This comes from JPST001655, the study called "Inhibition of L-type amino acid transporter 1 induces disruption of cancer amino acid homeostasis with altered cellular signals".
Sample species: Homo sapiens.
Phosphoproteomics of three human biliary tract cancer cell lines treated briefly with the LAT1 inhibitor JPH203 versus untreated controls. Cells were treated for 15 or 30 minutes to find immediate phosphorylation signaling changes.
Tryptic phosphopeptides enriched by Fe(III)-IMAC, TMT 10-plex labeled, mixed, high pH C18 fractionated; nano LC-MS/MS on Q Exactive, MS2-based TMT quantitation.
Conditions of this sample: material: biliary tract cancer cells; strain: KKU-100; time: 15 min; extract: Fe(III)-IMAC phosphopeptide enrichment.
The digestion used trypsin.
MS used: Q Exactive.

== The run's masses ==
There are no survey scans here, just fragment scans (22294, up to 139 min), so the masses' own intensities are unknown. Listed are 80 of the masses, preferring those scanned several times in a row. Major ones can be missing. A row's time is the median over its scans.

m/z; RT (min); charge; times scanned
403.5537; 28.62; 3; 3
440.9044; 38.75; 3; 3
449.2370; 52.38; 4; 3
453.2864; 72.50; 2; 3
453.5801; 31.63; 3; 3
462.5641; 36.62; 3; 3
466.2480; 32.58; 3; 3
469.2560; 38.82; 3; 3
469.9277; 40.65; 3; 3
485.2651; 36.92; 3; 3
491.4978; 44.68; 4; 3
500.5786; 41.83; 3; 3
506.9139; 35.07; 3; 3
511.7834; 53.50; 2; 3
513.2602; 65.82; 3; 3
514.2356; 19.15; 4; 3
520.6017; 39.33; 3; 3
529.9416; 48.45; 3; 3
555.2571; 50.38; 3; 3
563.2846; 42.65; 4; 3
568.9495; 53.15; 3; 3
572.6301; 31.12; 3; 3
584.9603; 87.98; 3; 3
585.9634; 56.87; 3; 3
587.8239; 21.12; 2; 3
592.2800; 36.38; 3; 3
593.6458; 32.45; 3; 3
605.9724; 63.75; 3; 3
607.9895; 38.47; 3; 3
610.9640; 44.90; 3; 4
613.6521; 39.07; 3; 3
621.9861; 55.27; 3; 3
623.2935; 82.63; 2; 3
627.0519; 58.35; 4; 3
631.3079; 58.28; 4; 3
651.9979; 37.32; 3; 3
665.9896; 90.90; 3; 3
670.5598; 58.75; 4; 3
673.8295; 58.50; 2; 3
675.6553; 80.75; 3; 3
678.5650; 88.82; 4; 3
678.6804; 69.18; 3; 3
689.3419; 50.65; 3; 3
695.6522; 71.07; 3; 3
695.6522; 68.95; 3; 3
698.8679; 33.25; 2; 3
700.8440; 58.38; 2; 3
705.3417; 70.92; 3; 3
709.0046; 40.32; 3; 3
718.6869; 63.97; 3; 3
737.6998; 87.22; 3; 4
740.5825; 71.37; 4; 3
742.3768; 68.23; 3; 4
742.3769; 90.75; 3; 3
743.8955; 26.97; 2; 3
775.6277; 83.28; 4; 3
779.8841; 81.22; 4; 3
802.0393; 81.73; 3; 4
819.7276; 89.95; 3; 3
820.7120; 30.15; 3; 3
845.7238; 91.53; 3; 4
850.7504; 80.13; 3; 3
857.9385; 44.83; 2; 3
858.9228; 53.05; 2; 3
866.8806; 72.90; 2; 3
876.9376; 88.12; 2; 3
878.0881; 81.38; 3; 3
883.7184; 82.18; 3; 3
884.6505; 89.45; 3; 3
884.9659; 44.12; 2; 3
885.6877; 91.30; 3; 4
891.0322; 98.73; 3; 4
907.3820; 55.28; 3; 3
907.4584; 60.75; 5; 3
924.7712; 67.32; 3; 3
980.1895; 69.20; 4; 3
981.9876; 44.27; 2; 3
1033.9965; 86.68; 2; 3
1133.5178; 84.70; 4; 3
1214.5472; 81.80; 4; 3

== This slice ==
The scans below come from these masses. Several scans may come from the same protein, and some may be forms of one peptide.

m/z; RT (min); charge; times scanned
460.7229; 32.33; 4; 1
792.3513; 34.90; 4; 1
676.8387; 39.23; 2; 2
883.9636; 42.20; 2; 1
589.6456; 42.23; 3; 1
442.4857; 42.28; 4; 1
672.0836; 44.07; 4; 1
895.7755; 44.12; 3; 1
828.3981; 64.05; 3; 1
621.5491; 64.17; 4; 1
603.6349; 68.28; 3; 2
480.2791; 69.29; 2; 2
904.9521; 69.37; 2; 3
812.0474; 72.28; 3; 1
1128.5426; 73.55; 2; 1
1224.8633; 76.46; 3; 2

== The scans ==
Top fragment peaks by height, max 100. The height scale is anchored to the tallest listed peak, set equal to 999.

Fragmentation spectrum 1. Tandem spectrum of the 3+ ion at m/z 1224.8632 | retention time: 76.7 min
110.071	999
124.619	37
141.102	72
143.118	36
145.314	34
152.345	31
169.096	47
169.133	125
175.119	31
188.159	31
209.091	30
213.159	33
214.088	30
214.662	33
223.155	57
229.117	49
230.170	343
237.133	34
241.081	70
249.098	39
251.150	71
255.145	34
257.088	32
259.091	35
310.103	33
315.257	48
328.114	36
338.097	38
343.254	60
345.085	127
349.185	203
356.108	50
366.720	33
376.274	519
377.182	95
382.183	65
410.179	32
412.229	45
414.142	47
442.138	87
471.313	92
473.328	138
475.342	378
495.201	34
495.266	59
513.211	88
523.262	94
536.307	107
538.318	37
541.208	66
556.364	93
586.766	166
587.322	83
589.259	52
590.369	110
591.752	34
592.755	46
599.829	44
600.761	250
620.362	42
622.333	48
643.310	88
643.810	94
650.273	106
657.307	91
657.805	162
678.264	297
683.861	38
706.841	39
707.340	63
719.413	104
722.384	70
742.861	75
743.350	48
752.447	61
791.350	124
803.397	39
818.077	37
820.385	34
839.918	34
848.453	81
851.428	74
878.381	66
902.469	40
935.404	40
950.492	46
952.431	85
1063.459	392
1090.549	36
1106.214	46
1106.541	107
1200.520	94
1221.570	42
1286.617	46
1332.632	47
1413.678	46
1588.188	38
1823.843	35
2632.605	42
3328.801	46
Peak labels: -
Suggested sequence: no peptide assigned

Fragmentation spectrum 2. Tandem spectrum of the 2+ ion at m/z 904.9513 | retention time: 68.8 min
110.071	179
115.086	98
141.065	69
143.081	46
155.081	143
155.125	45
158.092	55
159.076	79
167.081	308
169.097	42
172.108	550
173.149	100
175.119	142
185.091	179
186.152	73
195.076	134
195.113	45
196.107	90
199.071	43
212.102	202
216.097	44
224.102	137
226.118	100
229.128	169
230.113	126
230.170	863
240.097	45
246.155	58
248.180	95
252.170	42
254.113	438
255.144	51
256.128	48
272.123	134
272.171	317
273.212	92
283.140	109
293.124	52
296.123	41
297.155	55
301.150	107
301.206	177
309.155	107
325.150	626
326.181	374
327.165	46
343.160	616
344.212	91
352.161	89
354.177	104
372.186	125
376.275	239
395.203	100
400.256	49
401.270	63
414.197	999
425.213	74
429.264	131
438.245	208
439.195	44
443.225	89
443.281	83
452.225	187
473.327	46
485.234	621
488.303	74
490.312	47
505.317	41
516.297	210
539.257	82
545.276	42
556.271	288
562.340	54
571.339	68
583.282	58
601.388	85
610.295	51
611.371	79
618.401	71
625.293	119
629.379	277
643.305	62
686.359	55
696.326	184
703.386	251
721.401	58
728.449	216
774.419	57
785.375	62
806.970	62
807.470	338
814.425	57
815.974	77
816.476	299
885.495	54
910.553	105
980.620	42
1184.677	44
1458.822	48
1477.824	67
Peak labels: 175.12: y1 +R; 272.17: y2 +P; 301.21: b1 +(tmt)-A; 429.26: b2 +Q; 516.30: b3 +S; 629.38: b4 +L; 728.45: b5 +V; 158.09: y1-NH3; 255.14: y2-NH3; 438.25: y4-H3PO4; 703.39: y7-H3PO4; 611.37: b4-H2O; 910.55: b7-H3PO4; 273.21: a1; 401.27: a2; 488.30: a3; 601.39: a4; 230.17: tag ion
Suggested sequence: (tmt)-AQSLVIS(ph)PPAPS(ph)PR
How sure: high
Lower-ranked matches: none
From: Proliferation marker protein Ki-67 (MKI67, P46013)

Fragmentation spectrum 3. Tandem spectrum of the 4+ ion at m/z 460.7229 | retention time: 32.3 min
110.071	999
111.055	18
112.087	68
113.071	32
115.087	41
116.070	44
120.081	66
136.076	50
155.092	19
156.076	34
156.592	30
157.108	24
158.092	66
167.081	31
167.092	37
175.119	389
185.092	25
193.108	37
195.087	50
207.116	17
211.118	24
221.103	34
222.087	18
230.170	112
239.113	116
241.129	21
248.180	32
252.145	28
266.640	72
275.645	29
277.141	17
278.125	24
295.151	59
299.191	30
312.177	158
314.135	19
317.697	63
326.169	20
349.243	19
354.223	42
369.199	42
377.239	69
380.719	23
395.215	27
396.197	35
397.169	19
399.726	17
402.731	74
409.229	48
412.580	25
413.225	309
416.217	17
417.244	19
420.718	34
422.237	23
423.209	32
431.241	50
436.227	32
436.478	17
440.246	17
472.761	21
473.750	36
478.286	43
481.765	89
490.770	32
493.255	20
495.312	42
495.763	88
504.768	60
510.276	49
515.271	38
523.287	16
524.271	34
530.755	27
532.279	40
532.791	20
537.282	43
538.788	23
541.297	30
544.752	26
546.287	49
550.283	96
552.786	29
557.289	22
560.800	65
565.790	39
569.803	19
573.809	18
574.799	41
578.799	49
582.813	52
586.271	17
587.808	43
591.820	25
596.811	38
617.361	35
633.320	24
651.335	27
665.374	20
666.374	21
Peak labels: 175.12: y1 +R; 312.18: y2 +H; 156.59: y2^2; 413.23: y3 +T; 207.12: y3^2; 550.28: y4 +H; 275.65: y4^2; 651.34: y5 +T; 326.17: y5^2; 377.24: b1 +(tmt)-F; 478.29: b2 +T; 317.70: b3^2 +R; 544.75: b7^2; 157.11: y1-H2O; 158.09: y1-NH3; 295.15: y2-NH3; 395.22: y3-H2O; 396.20: y3-NH3; 266.64: y4-H2O^2; 633.32: y5-H2O; 617.36: b3-NH3; 402.73: b5-H3PO4^2; 431.24: b6-H3PO4^2; 495.76: b7-H3PO4^2; 546.29: b8-H3PO4^2; 586.27: b8-H2O^2; 596.81: b9-H3PO4^2; 349.24: a1; 436.23: p-H3PO4^4; 211.12: internal TH-CO; 221.10: internal TH-H2O; 239.11: internal TH; 110.07: H immonium; 112.09: R-NH3 immonium; 120.08: F immonium; 230.17: tag ion; 436.48: p-H3PO4^4 M+1
Suggested sequence: (tmt)-FTRTS(ph)GETTHTHR
How sure: low
Lower-ranked matches: (tmt)-FTRT(ph)SGETTHTHR (low)
Too few site-determining ions to place the modification firmly.
From: Proliferation marker protein Ki-67 (MKI67, P46013)

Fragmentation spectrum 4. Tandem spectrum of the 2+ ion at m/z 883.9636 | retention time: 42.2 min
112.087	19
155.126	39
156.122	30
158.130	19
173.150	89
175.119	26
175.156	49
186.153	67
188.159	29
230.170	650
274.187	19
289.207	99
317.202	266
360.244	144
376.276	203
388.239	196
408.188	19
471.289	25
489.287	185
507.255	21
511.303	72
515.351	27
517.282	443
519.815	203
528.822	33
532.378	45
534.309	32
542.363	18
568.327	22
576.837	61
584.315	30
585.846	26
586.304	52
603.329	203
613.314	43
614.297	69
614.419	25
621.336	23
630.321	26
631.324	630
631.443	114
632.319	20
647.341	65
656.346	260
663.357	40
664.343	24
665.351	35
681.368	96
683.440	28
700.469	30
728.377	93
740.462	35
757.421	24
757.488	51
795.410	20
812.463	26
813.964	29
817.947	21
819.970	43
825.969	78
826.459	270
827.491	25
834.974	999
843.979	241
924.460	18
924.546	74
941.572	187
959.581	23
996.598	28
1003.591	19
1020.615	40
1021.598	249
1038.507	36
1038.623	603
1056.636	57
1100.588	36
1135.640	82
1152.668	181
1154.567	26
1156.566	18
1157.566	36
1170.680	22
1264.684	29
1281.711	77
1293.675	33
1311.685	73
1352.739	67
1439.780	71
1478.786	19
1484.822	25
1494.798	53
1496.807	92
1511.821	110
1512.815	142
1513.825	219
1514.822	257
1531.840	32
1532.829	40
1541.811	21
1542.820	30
Peak labels: 376.28: y1 +K(tmt); 532.38: y2 +R; 631.44: y3 +V; 317.20: b1 +(tmt)-S; 388.24: b2 +A; 517.28: b3 +E; 631.32: b4 +N; 728.38: b5 +P; 515.35: y2-NH3; 614.42: y3-NH3; 700.47: y4-H3PO4; 757.49: y5-H3PO4; 941.57: y7-H3PO4; 471.29: y7-H3PO4^2; 1038.62: y8-H3PO4; 519.82: y8-H3PO4^2; 1152.67: y9-H3PO4; 576.84: y9-H3PO4^2; 1281.71: y10-H3PO4; 1352.74: y11-H3PO4; 613.31: b4-H2O; 614.30: b4-NH3; 1038.51: b9-H3PO4; 1293.68: b11-H3PO4; 647.34: b11-H3PO4^2; 289.21: a1; 360.24: a2; 489.29: a3; 603.33: a4; 834.97: p-H3PO4^2; 112.09: R-NH3 immonium; 230.17: tag ion
Suggested sequence: (tmt)-SAENPPSGS(ph)VRK(tmt)
How sure: fairly high
Lower-ranked matches: (tmt)-SAENPPS(ph)GSVRK(tmt) (very low)
Too few site-determining ions to place the modification firmly.
From: Mortality factor 4-like protein 2 (MORF4L2, Q15014)

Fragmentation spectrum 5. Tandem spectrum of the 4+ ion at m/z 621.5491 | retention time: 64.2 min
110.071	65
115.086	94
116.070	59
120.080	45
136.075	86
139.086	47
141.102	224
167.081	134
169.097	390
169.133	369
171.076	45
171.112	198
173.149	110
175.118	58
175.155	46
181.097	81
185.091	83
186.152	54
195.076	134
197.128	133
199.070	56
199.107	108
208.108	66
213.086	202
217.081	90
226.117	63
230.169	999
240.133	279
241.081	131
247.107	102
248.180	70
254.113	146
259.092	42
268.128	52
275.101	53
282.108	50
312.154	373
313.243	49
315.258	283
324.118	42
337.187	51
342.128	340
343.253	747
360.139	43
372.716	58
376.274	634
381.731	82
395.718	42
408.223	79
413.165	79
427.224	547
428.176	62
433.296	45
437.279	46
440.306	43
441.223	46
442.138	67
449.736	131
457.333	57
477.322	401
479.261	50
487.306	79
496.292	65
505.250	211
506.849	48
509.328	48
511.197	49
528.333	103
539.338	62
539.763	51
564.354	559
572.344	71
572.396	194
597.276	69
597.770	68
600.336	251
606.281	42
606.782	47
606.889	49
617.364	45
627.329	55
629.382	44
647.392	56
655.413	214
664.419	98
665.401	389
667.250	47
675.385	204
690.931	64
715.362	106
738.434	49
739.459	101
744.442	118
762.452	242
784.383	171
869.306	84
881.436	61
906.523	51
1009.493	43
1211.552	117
Peak labels: 376.27: y1 +K(tmt); 477.32: y2 +T; 564.35: y3 +S; 665.40: y4 +T; 762.45: y5 +P; 381.73: y5^2; 343.25: b1 +(tmt)-I; 440.31: b2 +P; 600.34: b3 +C(cam); 715.36: b4 +D; 647.39: y4-H2O; 744.44: y5-H2O; 784.38: b5-H3PO4; 881.44: b6-H3PO4; 1009.49: b7-H3PO4; 1211.55: b9-H3PO4; 315.26: a1; 572.34: a3; 312.15: internal DPV; 428.18: internal PQSD; 230.17: tag ion
Suggested sequence: (tmt)-IPC(cam)DS(ph)PQSDPVDTPTSTK(tmt)
How sure: high
Lower-ranked matches: none
From: Proliferation marker protein Ki-67 (MKI67, P46013)

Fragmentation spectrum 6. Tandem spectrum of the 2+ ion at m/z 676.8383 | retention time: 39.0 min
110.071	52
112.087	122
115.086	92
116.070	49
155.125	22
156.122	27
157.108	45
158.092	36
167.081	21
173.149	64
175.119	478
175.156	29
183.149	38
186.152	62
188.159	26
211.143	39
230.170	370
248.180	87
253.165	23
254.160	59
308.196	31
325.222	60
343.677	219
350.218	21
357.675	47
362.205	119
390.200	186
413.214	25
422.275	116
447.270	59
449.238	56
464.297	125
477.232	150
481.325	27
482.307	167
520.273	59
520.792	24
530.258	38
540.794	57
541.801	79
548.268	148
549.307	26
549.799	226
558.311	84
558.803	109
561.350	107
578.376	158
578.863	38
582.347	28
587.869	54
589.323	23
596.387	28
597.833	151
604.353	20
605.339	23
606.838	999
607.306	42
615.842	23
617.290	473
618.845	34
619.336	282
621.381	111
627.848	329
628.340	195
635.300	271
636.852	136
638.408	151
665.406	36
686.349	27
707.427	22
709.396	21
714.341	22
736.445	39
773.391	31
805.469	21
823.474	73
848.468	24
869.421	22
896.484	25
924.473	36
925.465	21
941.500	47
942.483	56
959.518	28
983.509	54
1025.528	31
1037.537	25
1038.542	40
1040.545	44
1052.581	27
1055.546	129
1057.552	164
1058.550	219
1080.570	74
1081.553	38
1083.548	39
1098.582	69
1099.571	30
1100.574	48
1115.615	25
Peak labels: 175.12: y1 +R; 638.41: y5; 390.20: b1 +(tmt)-C(cam); 477.23: b2 +S; 548.27: b3 +A; 157.11: y1-H2O; 158.09: y1-NH3; 621.38: y5-NH3; 707.43: y6-H3PO4; 530.26: b3-H2O; 617.29: b4-H3PO4; 714.34: b5-H3PO4; 924.47: b7-H3PO4; 1080.57: b8-H3PO4; 540.79: b8-H3PO4^2; 362.21: a1; 449.24: a2; 520.27: a3; 627.85: p-H3PO4^2; 308.20: internal PPL; 464.30: internal PPLR; 112.09: R-NH3 immonium; 230.17: tag ion
Suggested sequence: (tmt)-C(cam)SAS(ph)PPLRR
How sure: high
Lower-ranked matches: none
From: Proliferation marker protein Ki-67 (MKI67, P46013)

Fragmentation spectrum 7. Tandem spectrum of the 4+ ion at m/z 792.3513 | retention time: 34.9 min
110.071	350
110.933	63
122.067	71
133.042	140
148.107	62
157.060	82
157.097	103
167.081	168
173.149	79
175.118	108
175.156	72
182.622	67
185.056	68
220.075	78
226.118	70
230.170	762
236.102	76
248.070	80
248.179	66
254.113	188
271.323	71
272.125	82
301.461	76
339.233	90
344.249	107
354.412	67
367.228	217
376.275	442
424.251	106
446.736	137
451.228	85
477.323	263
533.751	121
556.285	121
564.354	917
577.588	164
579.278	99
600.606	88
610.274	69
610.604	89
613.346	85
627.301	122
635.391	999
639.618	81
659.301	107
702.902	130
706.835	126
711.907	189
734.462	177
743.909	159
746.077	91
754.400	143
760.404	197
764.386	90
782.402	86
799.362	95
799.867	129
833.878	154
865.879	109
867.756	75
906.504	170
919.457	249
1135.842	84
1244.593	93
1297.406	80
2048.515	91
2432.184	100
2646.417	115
Peak labels: 376.28: y1 +K(tmt); 477.32: y2 +T; 564.35: y3 +S; 635.39: y4 +A; 734.46: y5 +V; 906.50: y7 +N(deam)G; 367.23: b1 +(tmt)-H; 424.25: b2 +G; 782.40: b6; 919.46: b7 +H; 533.75: b8^2 +M(ox); 659.30: b10^2 +HN; 764.39: b6-H2O; 451.23: b7-H2O^2; 865.88: b15-H3PO4^2; 339.23: a1; 754.40: a6; 157.10: internal GV; 220.08: internal SC(cam)-CO; 248.07: internal SC(cam); 254.11: internal PSS-H2O; 272.13: internal PSS; 110.07: H immonium; 133.04: C(cam) immonium; 230.17: tag ion
Suggested sequence: (tmt)-HGPSSSHM(ox)HNT(ph)GADSPSC(cam)SN(deam)GVASTK(tmt) as its M+1 isotope
How sure: medium
Lower-ranked matches: (tmt)-HGPSSSHM(ox)HNTGADS(ph)PSC(cam)SNGVASTK(tmt) as its M+2 isotope (very low)
From: Ran-binding protein 10 (RANBP10, Q6VN20)

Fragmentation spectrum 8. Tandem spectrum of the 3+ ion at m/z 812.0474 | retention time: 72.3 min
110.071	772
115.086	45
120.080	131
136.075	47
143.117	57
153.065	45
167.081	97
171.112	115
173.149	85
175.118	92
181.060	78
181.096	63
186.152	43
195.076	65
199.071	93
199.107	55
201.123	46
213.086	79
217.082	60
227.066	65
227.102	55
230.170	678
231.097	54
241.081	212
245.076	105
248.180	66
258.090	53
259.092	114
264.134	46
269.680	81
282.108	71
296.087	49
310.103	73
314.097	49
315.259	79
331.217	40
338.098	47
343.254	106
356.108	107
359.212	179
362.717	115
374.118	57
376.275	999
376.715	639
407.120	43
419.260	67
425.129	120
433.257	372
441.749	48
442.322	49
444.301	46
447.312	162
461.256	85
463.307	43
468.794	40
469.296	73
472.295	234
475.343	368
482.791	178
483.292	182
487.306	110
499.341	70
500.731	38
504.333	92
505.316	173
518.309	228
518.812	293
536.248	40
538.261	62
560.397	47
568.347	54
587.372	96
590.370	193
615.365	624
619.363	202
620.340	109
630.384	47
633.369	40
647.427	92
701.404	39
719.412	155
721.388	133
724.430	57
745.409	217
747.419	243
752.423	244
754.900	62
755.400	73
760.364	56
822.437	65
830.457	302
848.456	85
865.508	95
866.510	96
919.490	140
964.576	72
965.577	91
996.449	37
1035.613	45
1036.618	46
Peak labels: 376.28: y1 +K(tmt); 505.32: y2 +E; 620.34: y3 +D; 721.39: y4 +T; 822.44: y5 +T; 919.49: y6 +P; 359.21: b1 +(tmt)-E; 472.30: b2 +L; 619.36: b3 +F; 747.42: b4 +Q; 487.31: y2-H2O; 830.46: b5-H3PO4; 331.22: a1; 444.30: a2; 120.08: F immonium; 230.17: tag ion
Suggested sequence: (tmt)-ELFQT(ph)PC(cam)TDNPTTDEK(tmt)
How sure: fairly high
Lower-ranked matches: (tmt)-ELFQTPC(cam)T(ph)DNPTTDEK(tmt) (very low)
Too few site-determining ions to place the modification firmly.
From: Proliferation marker protein Ki-67 (MKI67, P46013)

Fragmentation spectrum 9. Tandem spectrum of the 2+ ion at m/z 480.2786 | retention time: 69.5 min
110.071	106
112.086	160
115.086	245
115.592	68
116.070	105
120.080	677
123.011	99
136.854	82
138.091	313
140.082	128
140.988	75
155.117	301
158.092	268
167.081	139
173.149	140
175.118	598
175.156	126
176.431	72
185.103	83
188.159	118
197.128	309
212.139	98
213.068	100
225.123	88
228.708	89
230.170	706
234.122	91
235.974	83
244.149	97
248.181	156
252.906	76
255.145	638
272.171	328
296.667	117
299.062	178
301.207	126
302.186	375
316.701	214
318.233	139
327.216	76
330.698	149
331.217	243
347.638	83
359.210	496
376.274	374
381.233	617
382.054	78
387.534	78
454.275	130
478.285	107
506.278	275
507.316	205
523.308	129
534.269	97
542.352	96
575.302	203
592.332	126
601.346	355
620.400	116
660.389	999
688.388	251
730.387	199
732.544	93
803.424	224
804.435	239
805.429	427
Peak labels: -
Suggested sequence: none found

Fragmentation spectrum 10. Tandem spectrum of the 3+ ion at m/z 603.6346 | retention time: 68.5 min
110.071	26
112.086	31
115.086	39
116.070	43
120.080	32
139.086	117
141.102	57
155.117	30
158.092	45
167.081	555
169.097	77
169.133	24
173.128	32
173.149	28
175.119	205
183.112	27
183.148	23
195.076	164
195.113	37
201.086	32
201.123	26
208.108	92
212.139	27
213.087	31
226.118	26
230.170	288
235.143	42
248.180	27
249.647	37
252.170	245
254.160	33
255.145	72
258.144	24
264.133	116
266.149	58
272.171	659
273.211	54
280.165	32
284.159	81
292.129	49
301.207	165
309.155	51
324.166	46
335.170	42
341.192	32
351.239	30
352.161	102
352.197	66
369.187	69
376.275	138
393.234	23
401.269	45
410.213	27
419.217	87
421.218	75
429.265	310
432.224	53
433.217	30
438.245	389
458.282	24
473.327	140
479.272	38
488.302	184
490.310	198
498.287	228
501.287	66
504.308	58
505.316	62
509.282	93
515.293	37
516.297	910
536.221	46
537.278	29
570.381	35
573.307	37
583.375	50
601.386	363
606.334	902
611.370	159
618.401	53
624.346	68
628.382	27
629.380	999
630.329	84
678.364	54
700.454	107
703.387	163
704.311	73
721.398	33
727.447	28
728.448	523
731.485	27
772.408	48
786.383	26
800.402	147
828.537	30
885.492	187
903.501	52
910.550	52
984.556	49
The same neutral mass as scan 2, at another charge and at about the same time. Shared peaks include that scan's b1, b2, b3, b4, b5, y1 and y2.
Peak labels: 175.12: y1 +R; 272.17: y2 +P; 536.22: y4 +PS(ph); 704.31: y6 +PA; 301.21: b1 +(tmt)-A; 429.27: b2 +Q; 516.30: b3 +S; 629.38: b4 +L; 728.45: b5 +V; 158.09: y1-NH3; 254.16: y2-H2O; 255.15: y2-NH3; 341.19: y3-H3PO4; 438.25: y4-H3PO4; 509.28: y5-H3PO4; 606.33: y6-H3PO4; 703.39: y7-H3PO4; 352.20: y7-H3PO4^2; 498.29: b3-H2O; 611.37: b4-H2O; 910.55: b7-H3PO4; 273.21: a1; 401.27: a2; 488.30: a3; 601.39: a4; 700.45: a5; 141.10: internal PA-CO; 169.10: internal PA; 173.13: internal SL-CO; 183.11: internal SL-H2O; 195.11: internal PP; 201.12: internal SL; 266.15: internal PPA; 112.09: R-NH3 immonium; 230.17: tag ion
Suggested sequence: (tmt)-AQSLVIS(ph)PPAPS(ph)PR
How sure: high
Lower-ranked matches: none
From: Proliferation marker protein Ki-67 (MKI67, P46013)

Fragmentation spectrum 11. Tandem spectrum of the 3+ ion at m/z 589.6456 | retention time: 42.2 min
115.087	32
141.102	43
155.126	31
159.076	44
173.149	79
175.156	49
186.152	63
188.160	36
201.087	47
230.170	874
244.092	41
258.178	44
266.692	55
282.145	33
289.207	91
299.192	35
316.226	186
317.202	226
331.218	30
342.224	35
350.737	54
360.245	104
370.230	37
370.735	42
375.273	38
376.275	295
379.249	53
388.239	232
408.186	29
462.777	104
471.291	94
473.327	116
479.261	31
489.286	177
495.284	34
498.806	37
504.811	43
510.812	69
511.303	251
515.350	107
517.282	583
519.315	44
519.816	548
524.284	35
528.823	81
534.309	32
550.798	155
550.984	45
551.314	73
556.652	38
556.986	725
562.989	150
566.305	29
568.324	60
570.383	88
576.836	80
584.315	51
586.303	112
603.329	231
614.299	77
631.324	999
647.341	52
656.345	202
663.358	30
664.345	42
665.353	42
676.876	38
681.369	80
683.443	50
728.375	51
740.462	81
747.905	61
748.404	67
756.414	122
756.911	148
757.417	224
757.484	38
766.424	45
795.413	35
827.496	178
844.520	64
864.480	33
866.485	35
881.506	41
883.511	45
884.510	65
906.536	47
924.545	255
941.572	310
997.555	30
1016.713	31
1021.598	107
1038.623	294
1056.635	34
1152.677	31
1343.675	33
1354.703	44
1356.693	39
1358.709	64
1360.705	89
The same neutral mass as scan 4, in a different charge state and at about the same time. The peaks in common include scan 4's b1, b2, b3, b4, b5 and y1.
Peak labels: 376.28: y1 +K(tmt); 266.69: y2^2 +R; 316.23: y3^2 +V; 317.20: b1 +(tmt)-S; 388.24: b2 +A; 517.28: b3 +E; 631.32: b4 +N; 728.38: b5 +P; 515.35: y2-NH3; 258.18: y2-NH3^2; 350.74: y4-H3PO4^2; 757.48: y5-H3PO4; 379.25: y5-H3PO4^2; 844.52: y6-H3PO4; 941.57: y7-H3PO4; 471.29: y7-H3PO4^2; 1038.62: y8-H3PO4; 519.82: y8-H3PO4^2; 1152.68: y9-H3PO4; 576.84: y9-H3PO4^2; 676.88: y11-H3PO4^2; 370.23: b2-H2O; 614.30: b4-NH3; 647.34: b11-H3PO4^2; 289.21: a1; 360.25: a2; 489.29: a3; 603.33: a4; 556.99: p-H3PO4^3; 201.09: internal AE; 244.09: internal EN; 282.15: internal PPS; 230.17: tag ion
Suggested sequence: (tmt)-SAENPPSGS(ph)VRK(tmt)
How sure: high
Lower-ranked matches: none
From: Mortality factor 4-like protein 2 (MORF4L2, Q15014)

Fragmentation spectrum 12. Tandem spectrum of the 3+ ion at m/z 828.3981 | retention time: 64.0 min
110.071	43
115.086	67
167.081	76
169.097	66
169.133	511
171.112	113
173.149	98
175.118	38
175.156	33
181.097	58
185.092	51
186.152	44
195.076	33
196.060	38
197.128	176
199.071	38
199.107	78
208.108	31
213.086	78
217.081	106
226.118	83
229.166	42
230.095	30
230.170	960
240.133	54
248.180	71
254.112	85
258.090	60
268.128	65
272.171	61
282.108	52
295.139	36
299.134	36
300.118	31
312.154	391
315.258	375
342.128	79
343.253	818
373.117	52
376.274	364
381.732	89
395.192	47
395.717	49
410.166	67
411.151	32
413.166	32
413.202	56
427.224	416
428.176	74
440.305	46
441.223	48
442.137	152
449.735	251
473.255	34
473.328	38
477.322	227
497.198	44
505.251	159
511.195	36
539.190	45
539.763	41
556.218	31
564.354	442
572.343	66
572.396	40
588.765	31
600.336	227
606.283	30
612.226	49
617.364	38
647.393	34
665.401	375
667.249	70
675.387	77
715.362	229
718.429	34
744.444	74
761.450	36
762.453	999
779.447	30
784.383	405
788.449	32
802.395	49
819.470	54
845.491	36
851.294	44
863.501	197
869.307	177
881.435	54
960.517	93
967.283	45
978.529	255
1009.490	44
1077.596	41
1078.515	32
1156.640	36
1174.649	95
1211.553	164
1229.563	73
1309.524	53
Same neutral mass as scan 5, at another charge and at about the same time. Recurring here: scan 5's b3, b4, y1, y2, y3, y4, y5 and y5^2.
Peak labels: 376.27: y1 +K(tmt); 477.32: y2 +T; 564.35: y3 +S; 665.40: y4 +T; 762.45: y5 +P; 381.73: y5^2; 863.50: y6 +T; 978.53: y7 +D; 1077.60: y8 +V; 1174.65: y9 +P; 343.25: b1 +(tmt)-I; 440.31: b2 +P; 600.34: b3 +C(cam); 715.36: b4 +D; 1309.52: b9; 647.39: y4-H2O; 744.44: y5-H2O; 845.49: y6-H2O; 960.52: y7-H2O; 1156.64: y9-H2O; 784.38: b5-H3PO4; 881.44: b6-H3PO4; 1009.49: b7-H3PO4; 1211.55: b9-H3PO4; 315.26: a1; 572.34: a3; 169.13: internal PV-CO; 171.11: internal TP-CO; 181.10: internal TP-H2O; 185.09: internal DP-CO; 197.13: internal PV; 199.07: internal DT-H2O; 199.11: internal TP; 213.09: internal DP; 217.08: internal DT; 226.12: internal PQ; 230.10: internal PC(cam)-CO; 258.09: internal PC(cam); 282.11: internal SDP-H2O; 300.12: internal SDP; 312.15: internal DPV; 373.12: internal PC(cam)D; 413.20: internal PVDT; 428.18: internal PQSD; 230.17: tag ion
Suggested sequence: (tmt)-IPC(cam)DS(ph)PQSDPVDTPTSTK(tmt)
How sure: high
Lower-ranked matches: none
From: Proliferation marker protein Ki-67 (MKI67, P46013)

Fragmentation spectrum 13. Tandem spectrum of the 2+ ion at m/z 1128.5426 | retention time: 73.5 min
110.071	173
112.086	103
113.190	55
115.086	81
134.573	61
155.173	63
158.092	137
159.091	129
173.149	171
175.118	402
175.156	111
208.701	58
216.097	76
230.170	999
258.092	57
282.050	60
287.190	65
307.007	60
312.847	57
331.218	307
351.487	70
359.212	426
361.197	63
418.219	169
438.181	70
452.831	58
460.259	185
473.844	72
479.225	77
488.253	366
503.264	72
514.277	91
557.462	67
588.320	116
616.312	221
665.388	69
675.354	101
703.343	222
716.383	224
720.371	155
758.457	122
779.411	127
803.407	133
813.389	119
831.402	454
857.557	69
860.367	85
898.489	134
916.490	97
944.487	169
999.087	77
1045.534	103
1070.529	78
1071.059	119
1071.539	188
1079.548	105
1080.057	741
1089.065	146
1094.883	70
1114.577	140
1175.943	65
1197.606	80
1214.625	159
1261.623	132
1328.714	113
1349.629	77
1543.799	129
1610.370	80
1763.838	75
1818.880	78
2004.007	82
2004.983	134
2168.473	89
Peak labels: 175.12: y1 +R; 361.20: y2 +W; 418.22: y3 +G; 716.38: y6 +GQI; 916.49: y8 +VT; 359.21: b1 +(tmt)-E; 488.25: b2 +E; 616.31: b3 +Q; 703.34: b4 +S; 831.40: b5 +Q; 944.49: b6 +I; 1045.53: b7 +T; 158.09: y1-NH3; 514.28: y4-NH3; 898.49: y8-H2O; 1214.63: y11-H3PO4; 813.39: b5-H2O; 331.22: a1; 460.26: a2; 588.32: a3; 675.35: a4; 803.41: a5; 1079.55: p-H3PO4^2; 216.10: internal QS; 112.09: R-NH3 immonium; 159.09: W immonium; 230.17: tag ion
Suggested sequence: (tmt)-EEQSQITS(ph)QVTGQIGWR
How sure: low
Lower-ranked matches: (tmt)-EEQSQITSQVT(ph)GQIGWR (low)
Too few site-determining ions to place the modification firmly.
From: AP-2 complex subunit mu (AP2M1, Q96CW1)

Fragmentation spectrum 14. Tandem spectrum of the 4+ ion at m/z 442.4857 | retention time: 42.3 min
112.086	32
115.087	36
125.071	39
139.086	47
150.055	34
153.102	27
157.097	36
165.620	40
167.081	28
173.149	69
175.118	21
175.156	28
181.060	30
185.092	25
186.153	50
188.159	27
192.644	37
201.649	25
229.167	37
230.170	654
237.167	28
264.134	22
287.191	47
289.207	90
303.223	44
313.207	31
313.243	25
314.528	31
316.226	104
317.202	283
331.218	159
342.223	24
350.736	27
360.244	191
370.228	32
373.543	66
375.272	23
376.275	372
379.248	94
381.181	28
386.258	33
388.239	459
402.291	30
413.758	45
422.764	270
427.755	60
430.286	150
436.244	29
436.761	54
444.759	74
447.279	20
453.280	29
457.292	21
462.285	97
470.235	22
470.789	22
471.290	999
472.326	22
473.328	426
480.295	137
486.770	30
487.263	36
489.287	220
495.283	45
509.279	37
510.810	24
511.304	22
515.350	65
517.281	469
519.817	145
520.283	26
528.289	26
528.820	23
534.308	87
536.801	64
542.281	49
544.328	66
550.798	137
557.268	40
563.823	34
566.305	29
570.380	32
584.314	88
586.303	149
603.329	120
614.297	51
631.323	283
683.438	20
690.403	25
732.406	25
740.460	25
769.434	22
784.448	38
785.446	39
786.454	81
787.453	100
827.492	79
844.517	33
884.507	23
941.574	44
Same neutral mass as scan 4, at another charge and at about the same time. The peaks in common include scan 4's b1, b2, b3, b4 and y1.
Peak labels: 376.28: y1 +K(tmt); 316.23: y3^2 +VR; 520.28: y7^2; 317.20: b1 +(tmt)-S; 388.24: b2 +A; 517.28: b3 +E; 631.32: b4 +N; 515.35: y2-NH3; 350.74: y4-H3PO4^2; 379.25: y5-H3PO4^2; 844.52: y6-H3PO4; 422.76: y6-H3PO4^2; 941.57: y7-H3PO4; 471.29: y7-H3PO4^2; 519.82: y8-H3PO4^2; 370.23: b2-H2O; 614.30: b4-NH3; 289.21: a1; 360.24: a2; 489.29: a3; 603.33: a4; 157.10: internal PS-CO; 167.08: internal PS-H2O; 185.09: internal PS; 112.09: R-NH3 immonium; 230.17: tag ion
Suggested sequence: (tmt)-SAENPPSGS(ph)VRK(tmt)
How sure: high
Lower-ranked matches: none
From: Mortality factor 4-like protein 2 (MORF4L2, Q15014)

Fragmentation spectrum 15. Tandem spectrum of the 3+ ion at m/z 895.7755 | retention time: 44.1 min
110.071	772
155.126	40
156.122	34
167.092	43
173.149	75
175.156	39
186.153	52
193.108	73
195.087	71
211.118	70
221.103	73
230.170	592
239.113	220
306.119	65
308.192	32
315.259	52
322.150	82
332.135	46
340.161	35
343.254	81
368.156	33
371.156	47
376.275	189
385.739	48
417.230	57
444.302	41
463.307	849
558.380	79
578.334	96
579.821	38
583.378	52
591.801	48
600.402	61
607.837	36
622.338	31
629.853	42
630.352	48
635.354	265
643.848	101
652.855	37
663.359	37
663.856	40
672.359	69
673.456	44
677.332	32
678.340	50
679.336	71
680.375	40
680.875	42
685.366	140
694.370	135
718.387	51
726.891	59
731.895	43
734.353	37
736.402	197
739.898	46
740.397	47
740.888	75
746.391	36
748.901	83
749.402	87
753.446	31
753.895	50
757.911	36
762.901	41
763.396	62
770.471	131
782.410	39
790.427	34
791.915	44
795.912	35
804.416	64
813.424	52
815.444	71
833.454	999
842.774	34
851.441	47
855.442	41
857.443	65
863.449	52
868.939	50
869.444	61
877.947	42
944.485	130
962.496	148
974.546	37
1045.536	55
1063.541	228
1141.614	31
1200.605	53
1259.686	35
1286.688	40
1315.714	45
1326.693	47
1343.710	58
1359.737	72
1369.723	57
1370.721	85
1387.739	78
Peak labels: 376.28: y1 +K(tmt); 463.31: y2 +S; 578.33: y3 +D; 635.35: y4 +G; 736.40: y5 +T; 833.45: y6 +P; 417.23: y6^2; 962.50: y7 +E; 1063.54: y8 +T; 1200.61: y9 +H; 343.25: b1 +(tmt)-L; 444.30: b2 +T; 600.40: b3 +R; 718.39: y5-H2O; 815.44: y6-H2O; 944.49: y7-H2O; 1045.54: y8-H2O; 591.80: y9-H2O^2; 583.38: b3-NH3; 770.47: b5-H3PO4; 385.74: b5-H3PO4^2; 579.82: b9-H3PO4^2; 1286.69: b10-H3PO4; 643.85: b10-H3PO4^2; 1387.74: b11-H3PO4; 694.37: b11-H3PO4^2; 734.35: b11-H2O^2; 762.90: b12-H3PO4^2; 813.42: b13-H3PO4^2; 877.95: b14-H3PO4^2; 315.26: a1; 211.12: internal TH-CO; 221.10: internal TH-H2O; 239.11: internal TH; 322.15: internal THT-H2O; 340.16: internal THT; 368.16: internal HTE; 371.16: internal PTGD; 110.07: H immonium; 230.17: tag ion; 763.40: b12-H3PO4^2 M+1
Suggested sequence: (tmt)-LTRTS(ph)GETTQTHTEPTGDSK(tmt)
How sure: very low
Lower-ranked matches: (tmt)-LTRTSGET(ph)TQTHTEPTGDSK(tmt) (very low); (tmt)-LTRTSGETT(ph)QTHTEPTGDSK(tmt) (very low); (tmt)-LTRT(ph)SGETTQTHTEPTGDSK(tmt) (very low)
Too few site-determining ions to place the modification firmly.
From: Proliferation marker protein Ki-67 (MKI67, P46013)

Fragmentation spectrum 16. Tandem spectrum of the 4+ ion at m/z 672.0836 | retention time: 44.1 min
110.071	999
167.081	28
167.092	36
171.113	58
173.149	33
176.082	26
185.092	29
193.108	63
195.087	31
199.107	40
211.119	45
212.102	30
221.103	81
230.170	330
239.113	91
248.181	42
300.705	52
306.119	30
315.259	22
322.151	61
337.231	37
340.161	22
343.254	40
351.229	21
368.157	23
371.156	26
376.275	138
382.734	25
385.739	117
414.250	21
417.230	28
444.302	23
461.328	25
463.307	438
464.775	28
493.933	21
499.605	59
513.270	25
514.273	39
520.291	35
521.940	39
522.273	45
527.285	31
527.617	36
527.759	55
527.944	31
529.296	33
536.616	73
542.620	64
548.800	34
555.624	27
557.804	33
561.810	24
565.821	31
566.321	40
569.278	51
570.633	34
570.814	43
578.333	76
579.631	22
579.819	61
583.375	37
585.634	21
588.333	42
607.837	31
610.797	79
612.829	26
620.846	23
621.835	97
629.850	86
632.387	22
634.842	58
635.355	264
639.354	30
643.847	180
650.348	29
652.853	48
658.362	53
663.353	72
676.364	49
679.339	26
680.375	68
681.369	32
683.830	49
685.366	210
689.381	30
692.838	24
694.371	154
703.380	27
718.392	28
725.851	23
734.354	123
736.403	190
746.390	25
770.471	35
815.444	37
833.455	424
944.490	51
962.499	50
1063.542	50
Peak labels: 376.28: y1 +K(tmt); 463.31: y2 +S; 578.33: y3 +D; 635.36: y4 +G; 736.40: y5 +T; 833.46: y6 +P; 417.23: y6^2; 962.50: y7 +E; 1063.54: y8 +T; 343.25: b1 +(tmt)-L; 444.30: b2 +T; 300.71: b3^2 +R; 351.23: b4^2 +T; 527.76: b7^2 +S(ph)GE; 692.84: b10^2 +TTQ; 718.39: y5-H2O; 815.44: y6-H2O; 944.49: y7-H2O; 583.38: b3-NH3; 770.47: b5-H3PO4; 385.74: b5-H3PO4^2; 414.25: b6-H3PO4^2; 529.30: b8-H3PO4^2; 569.28: b8-H2O^2; 579.82: b9-H3PO4^2; 643.85: b10-H3PO4^2; 683.83: b10-H2O^2; 694.37: b11-H3PO4^2; 734.35: b11-H2O^2; 315.26: a1; 171.11: internal PT-CO; 199.11: internal PT; 211.12: internal TH-CO; 221.10: internal TH-H2O; 239.11: internal TH; 322.15: internal THT-H2O; 340.16: internal THT; 368.16: internal HTE; 371.16: internal PTGD; 110.07: H immonium; 230.17: tag ion
Suggested sequence: (tmt)-LTRTS(ph)GETTQTHTEPTGDSK(tmt)
How sure: fairly high
Lower-ranked matches: (tmt)-LTRT(ph)SGETTQTHTEPTGDSK(tmt) (very low)
Too few site-determining ions to place the modification firmly.
From: Proliferation marker protein Ki-67 (MKI67, P46013)

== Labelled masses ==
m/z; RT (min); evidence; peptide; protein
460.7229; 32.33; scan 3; (tmt)-FTRTS(ph)GETTHTHR (site uncertain); MKI67
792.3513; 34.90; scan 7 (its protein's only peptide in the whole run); (tmt)-HGPSSSHM(ox)HNT(ph)GADSPSC(cam)SN(deam)GVASTK(tmt) as its M+1 isotope (modification uncertain); RANBP10 (rests on one peptide)
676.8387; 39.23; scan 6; (tmt)-C(cam)SAS(ph)PPLRR; MKI67
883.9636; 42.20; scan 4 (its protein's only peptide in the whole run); (tmt)-SAENPPSGS(ph)VRK(tmt) (site uncertain); MORF4L2 (rests on one peptide)
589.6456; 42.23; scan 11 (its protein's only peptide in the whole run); (tmt)-SAENPPSGS(ph)VRK(tmt); MORF4L2 (rests on one peptide)
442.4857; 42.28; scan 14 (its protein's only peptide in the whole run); (tmt)-SAENPPSGS(ph)VRK(tmt); MORF4L2 (rests on one peptide)
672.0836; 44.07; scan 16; (tmt)-LTRTS(ph)GETTQTHTEPTGDSK(tmt) (site uncertain); MKI67
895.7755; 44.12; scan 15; (tmt)-LTRTS(ph)GETTQTHTEPTGDSK(tmt) (site uncertain); MKI67
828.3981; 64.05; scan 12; (tmt)-IPC(cam)DS(ph)PQSDPVDTPTSTK(tmt); MKI67
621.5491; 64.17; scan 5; (tmt)-IPC(cam)DS(ph)PQSDPVDTPTSTK(tmt); MKI67
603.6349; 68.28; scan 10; (tmt)-AQSLVIS(ph)PPAPS(ph)PR; MKI67
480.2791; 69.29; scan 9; unknown; -
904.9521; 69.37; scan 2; (tmt)-AQSLVIS(ph)PPAPS(ph)PR; MKI67
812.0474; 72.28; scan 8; (tmt)-ELFQT(ph)PC(cam)TDNPTTDEK(tmt) (site uncertain); MKI67
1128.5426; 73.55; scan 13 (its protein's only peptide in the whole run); (tmt)-EEQSQITS(ph)QVTGQIGWR (site uncertain); AP2M1 (rests on one peptide)
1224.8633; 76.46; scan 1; unknown; -

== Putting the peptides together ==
- Scans 2, 3, 5, 6, 8, 10, 12, 15 and 16: 6 peptides of Proliferation marker protein Ki-67 (MKI67, P46013). These scans cover residues 573-586, 824-832, 1044-1056, 1249-1266, 1837-1852 and 2501-2520 of its 3256 residues.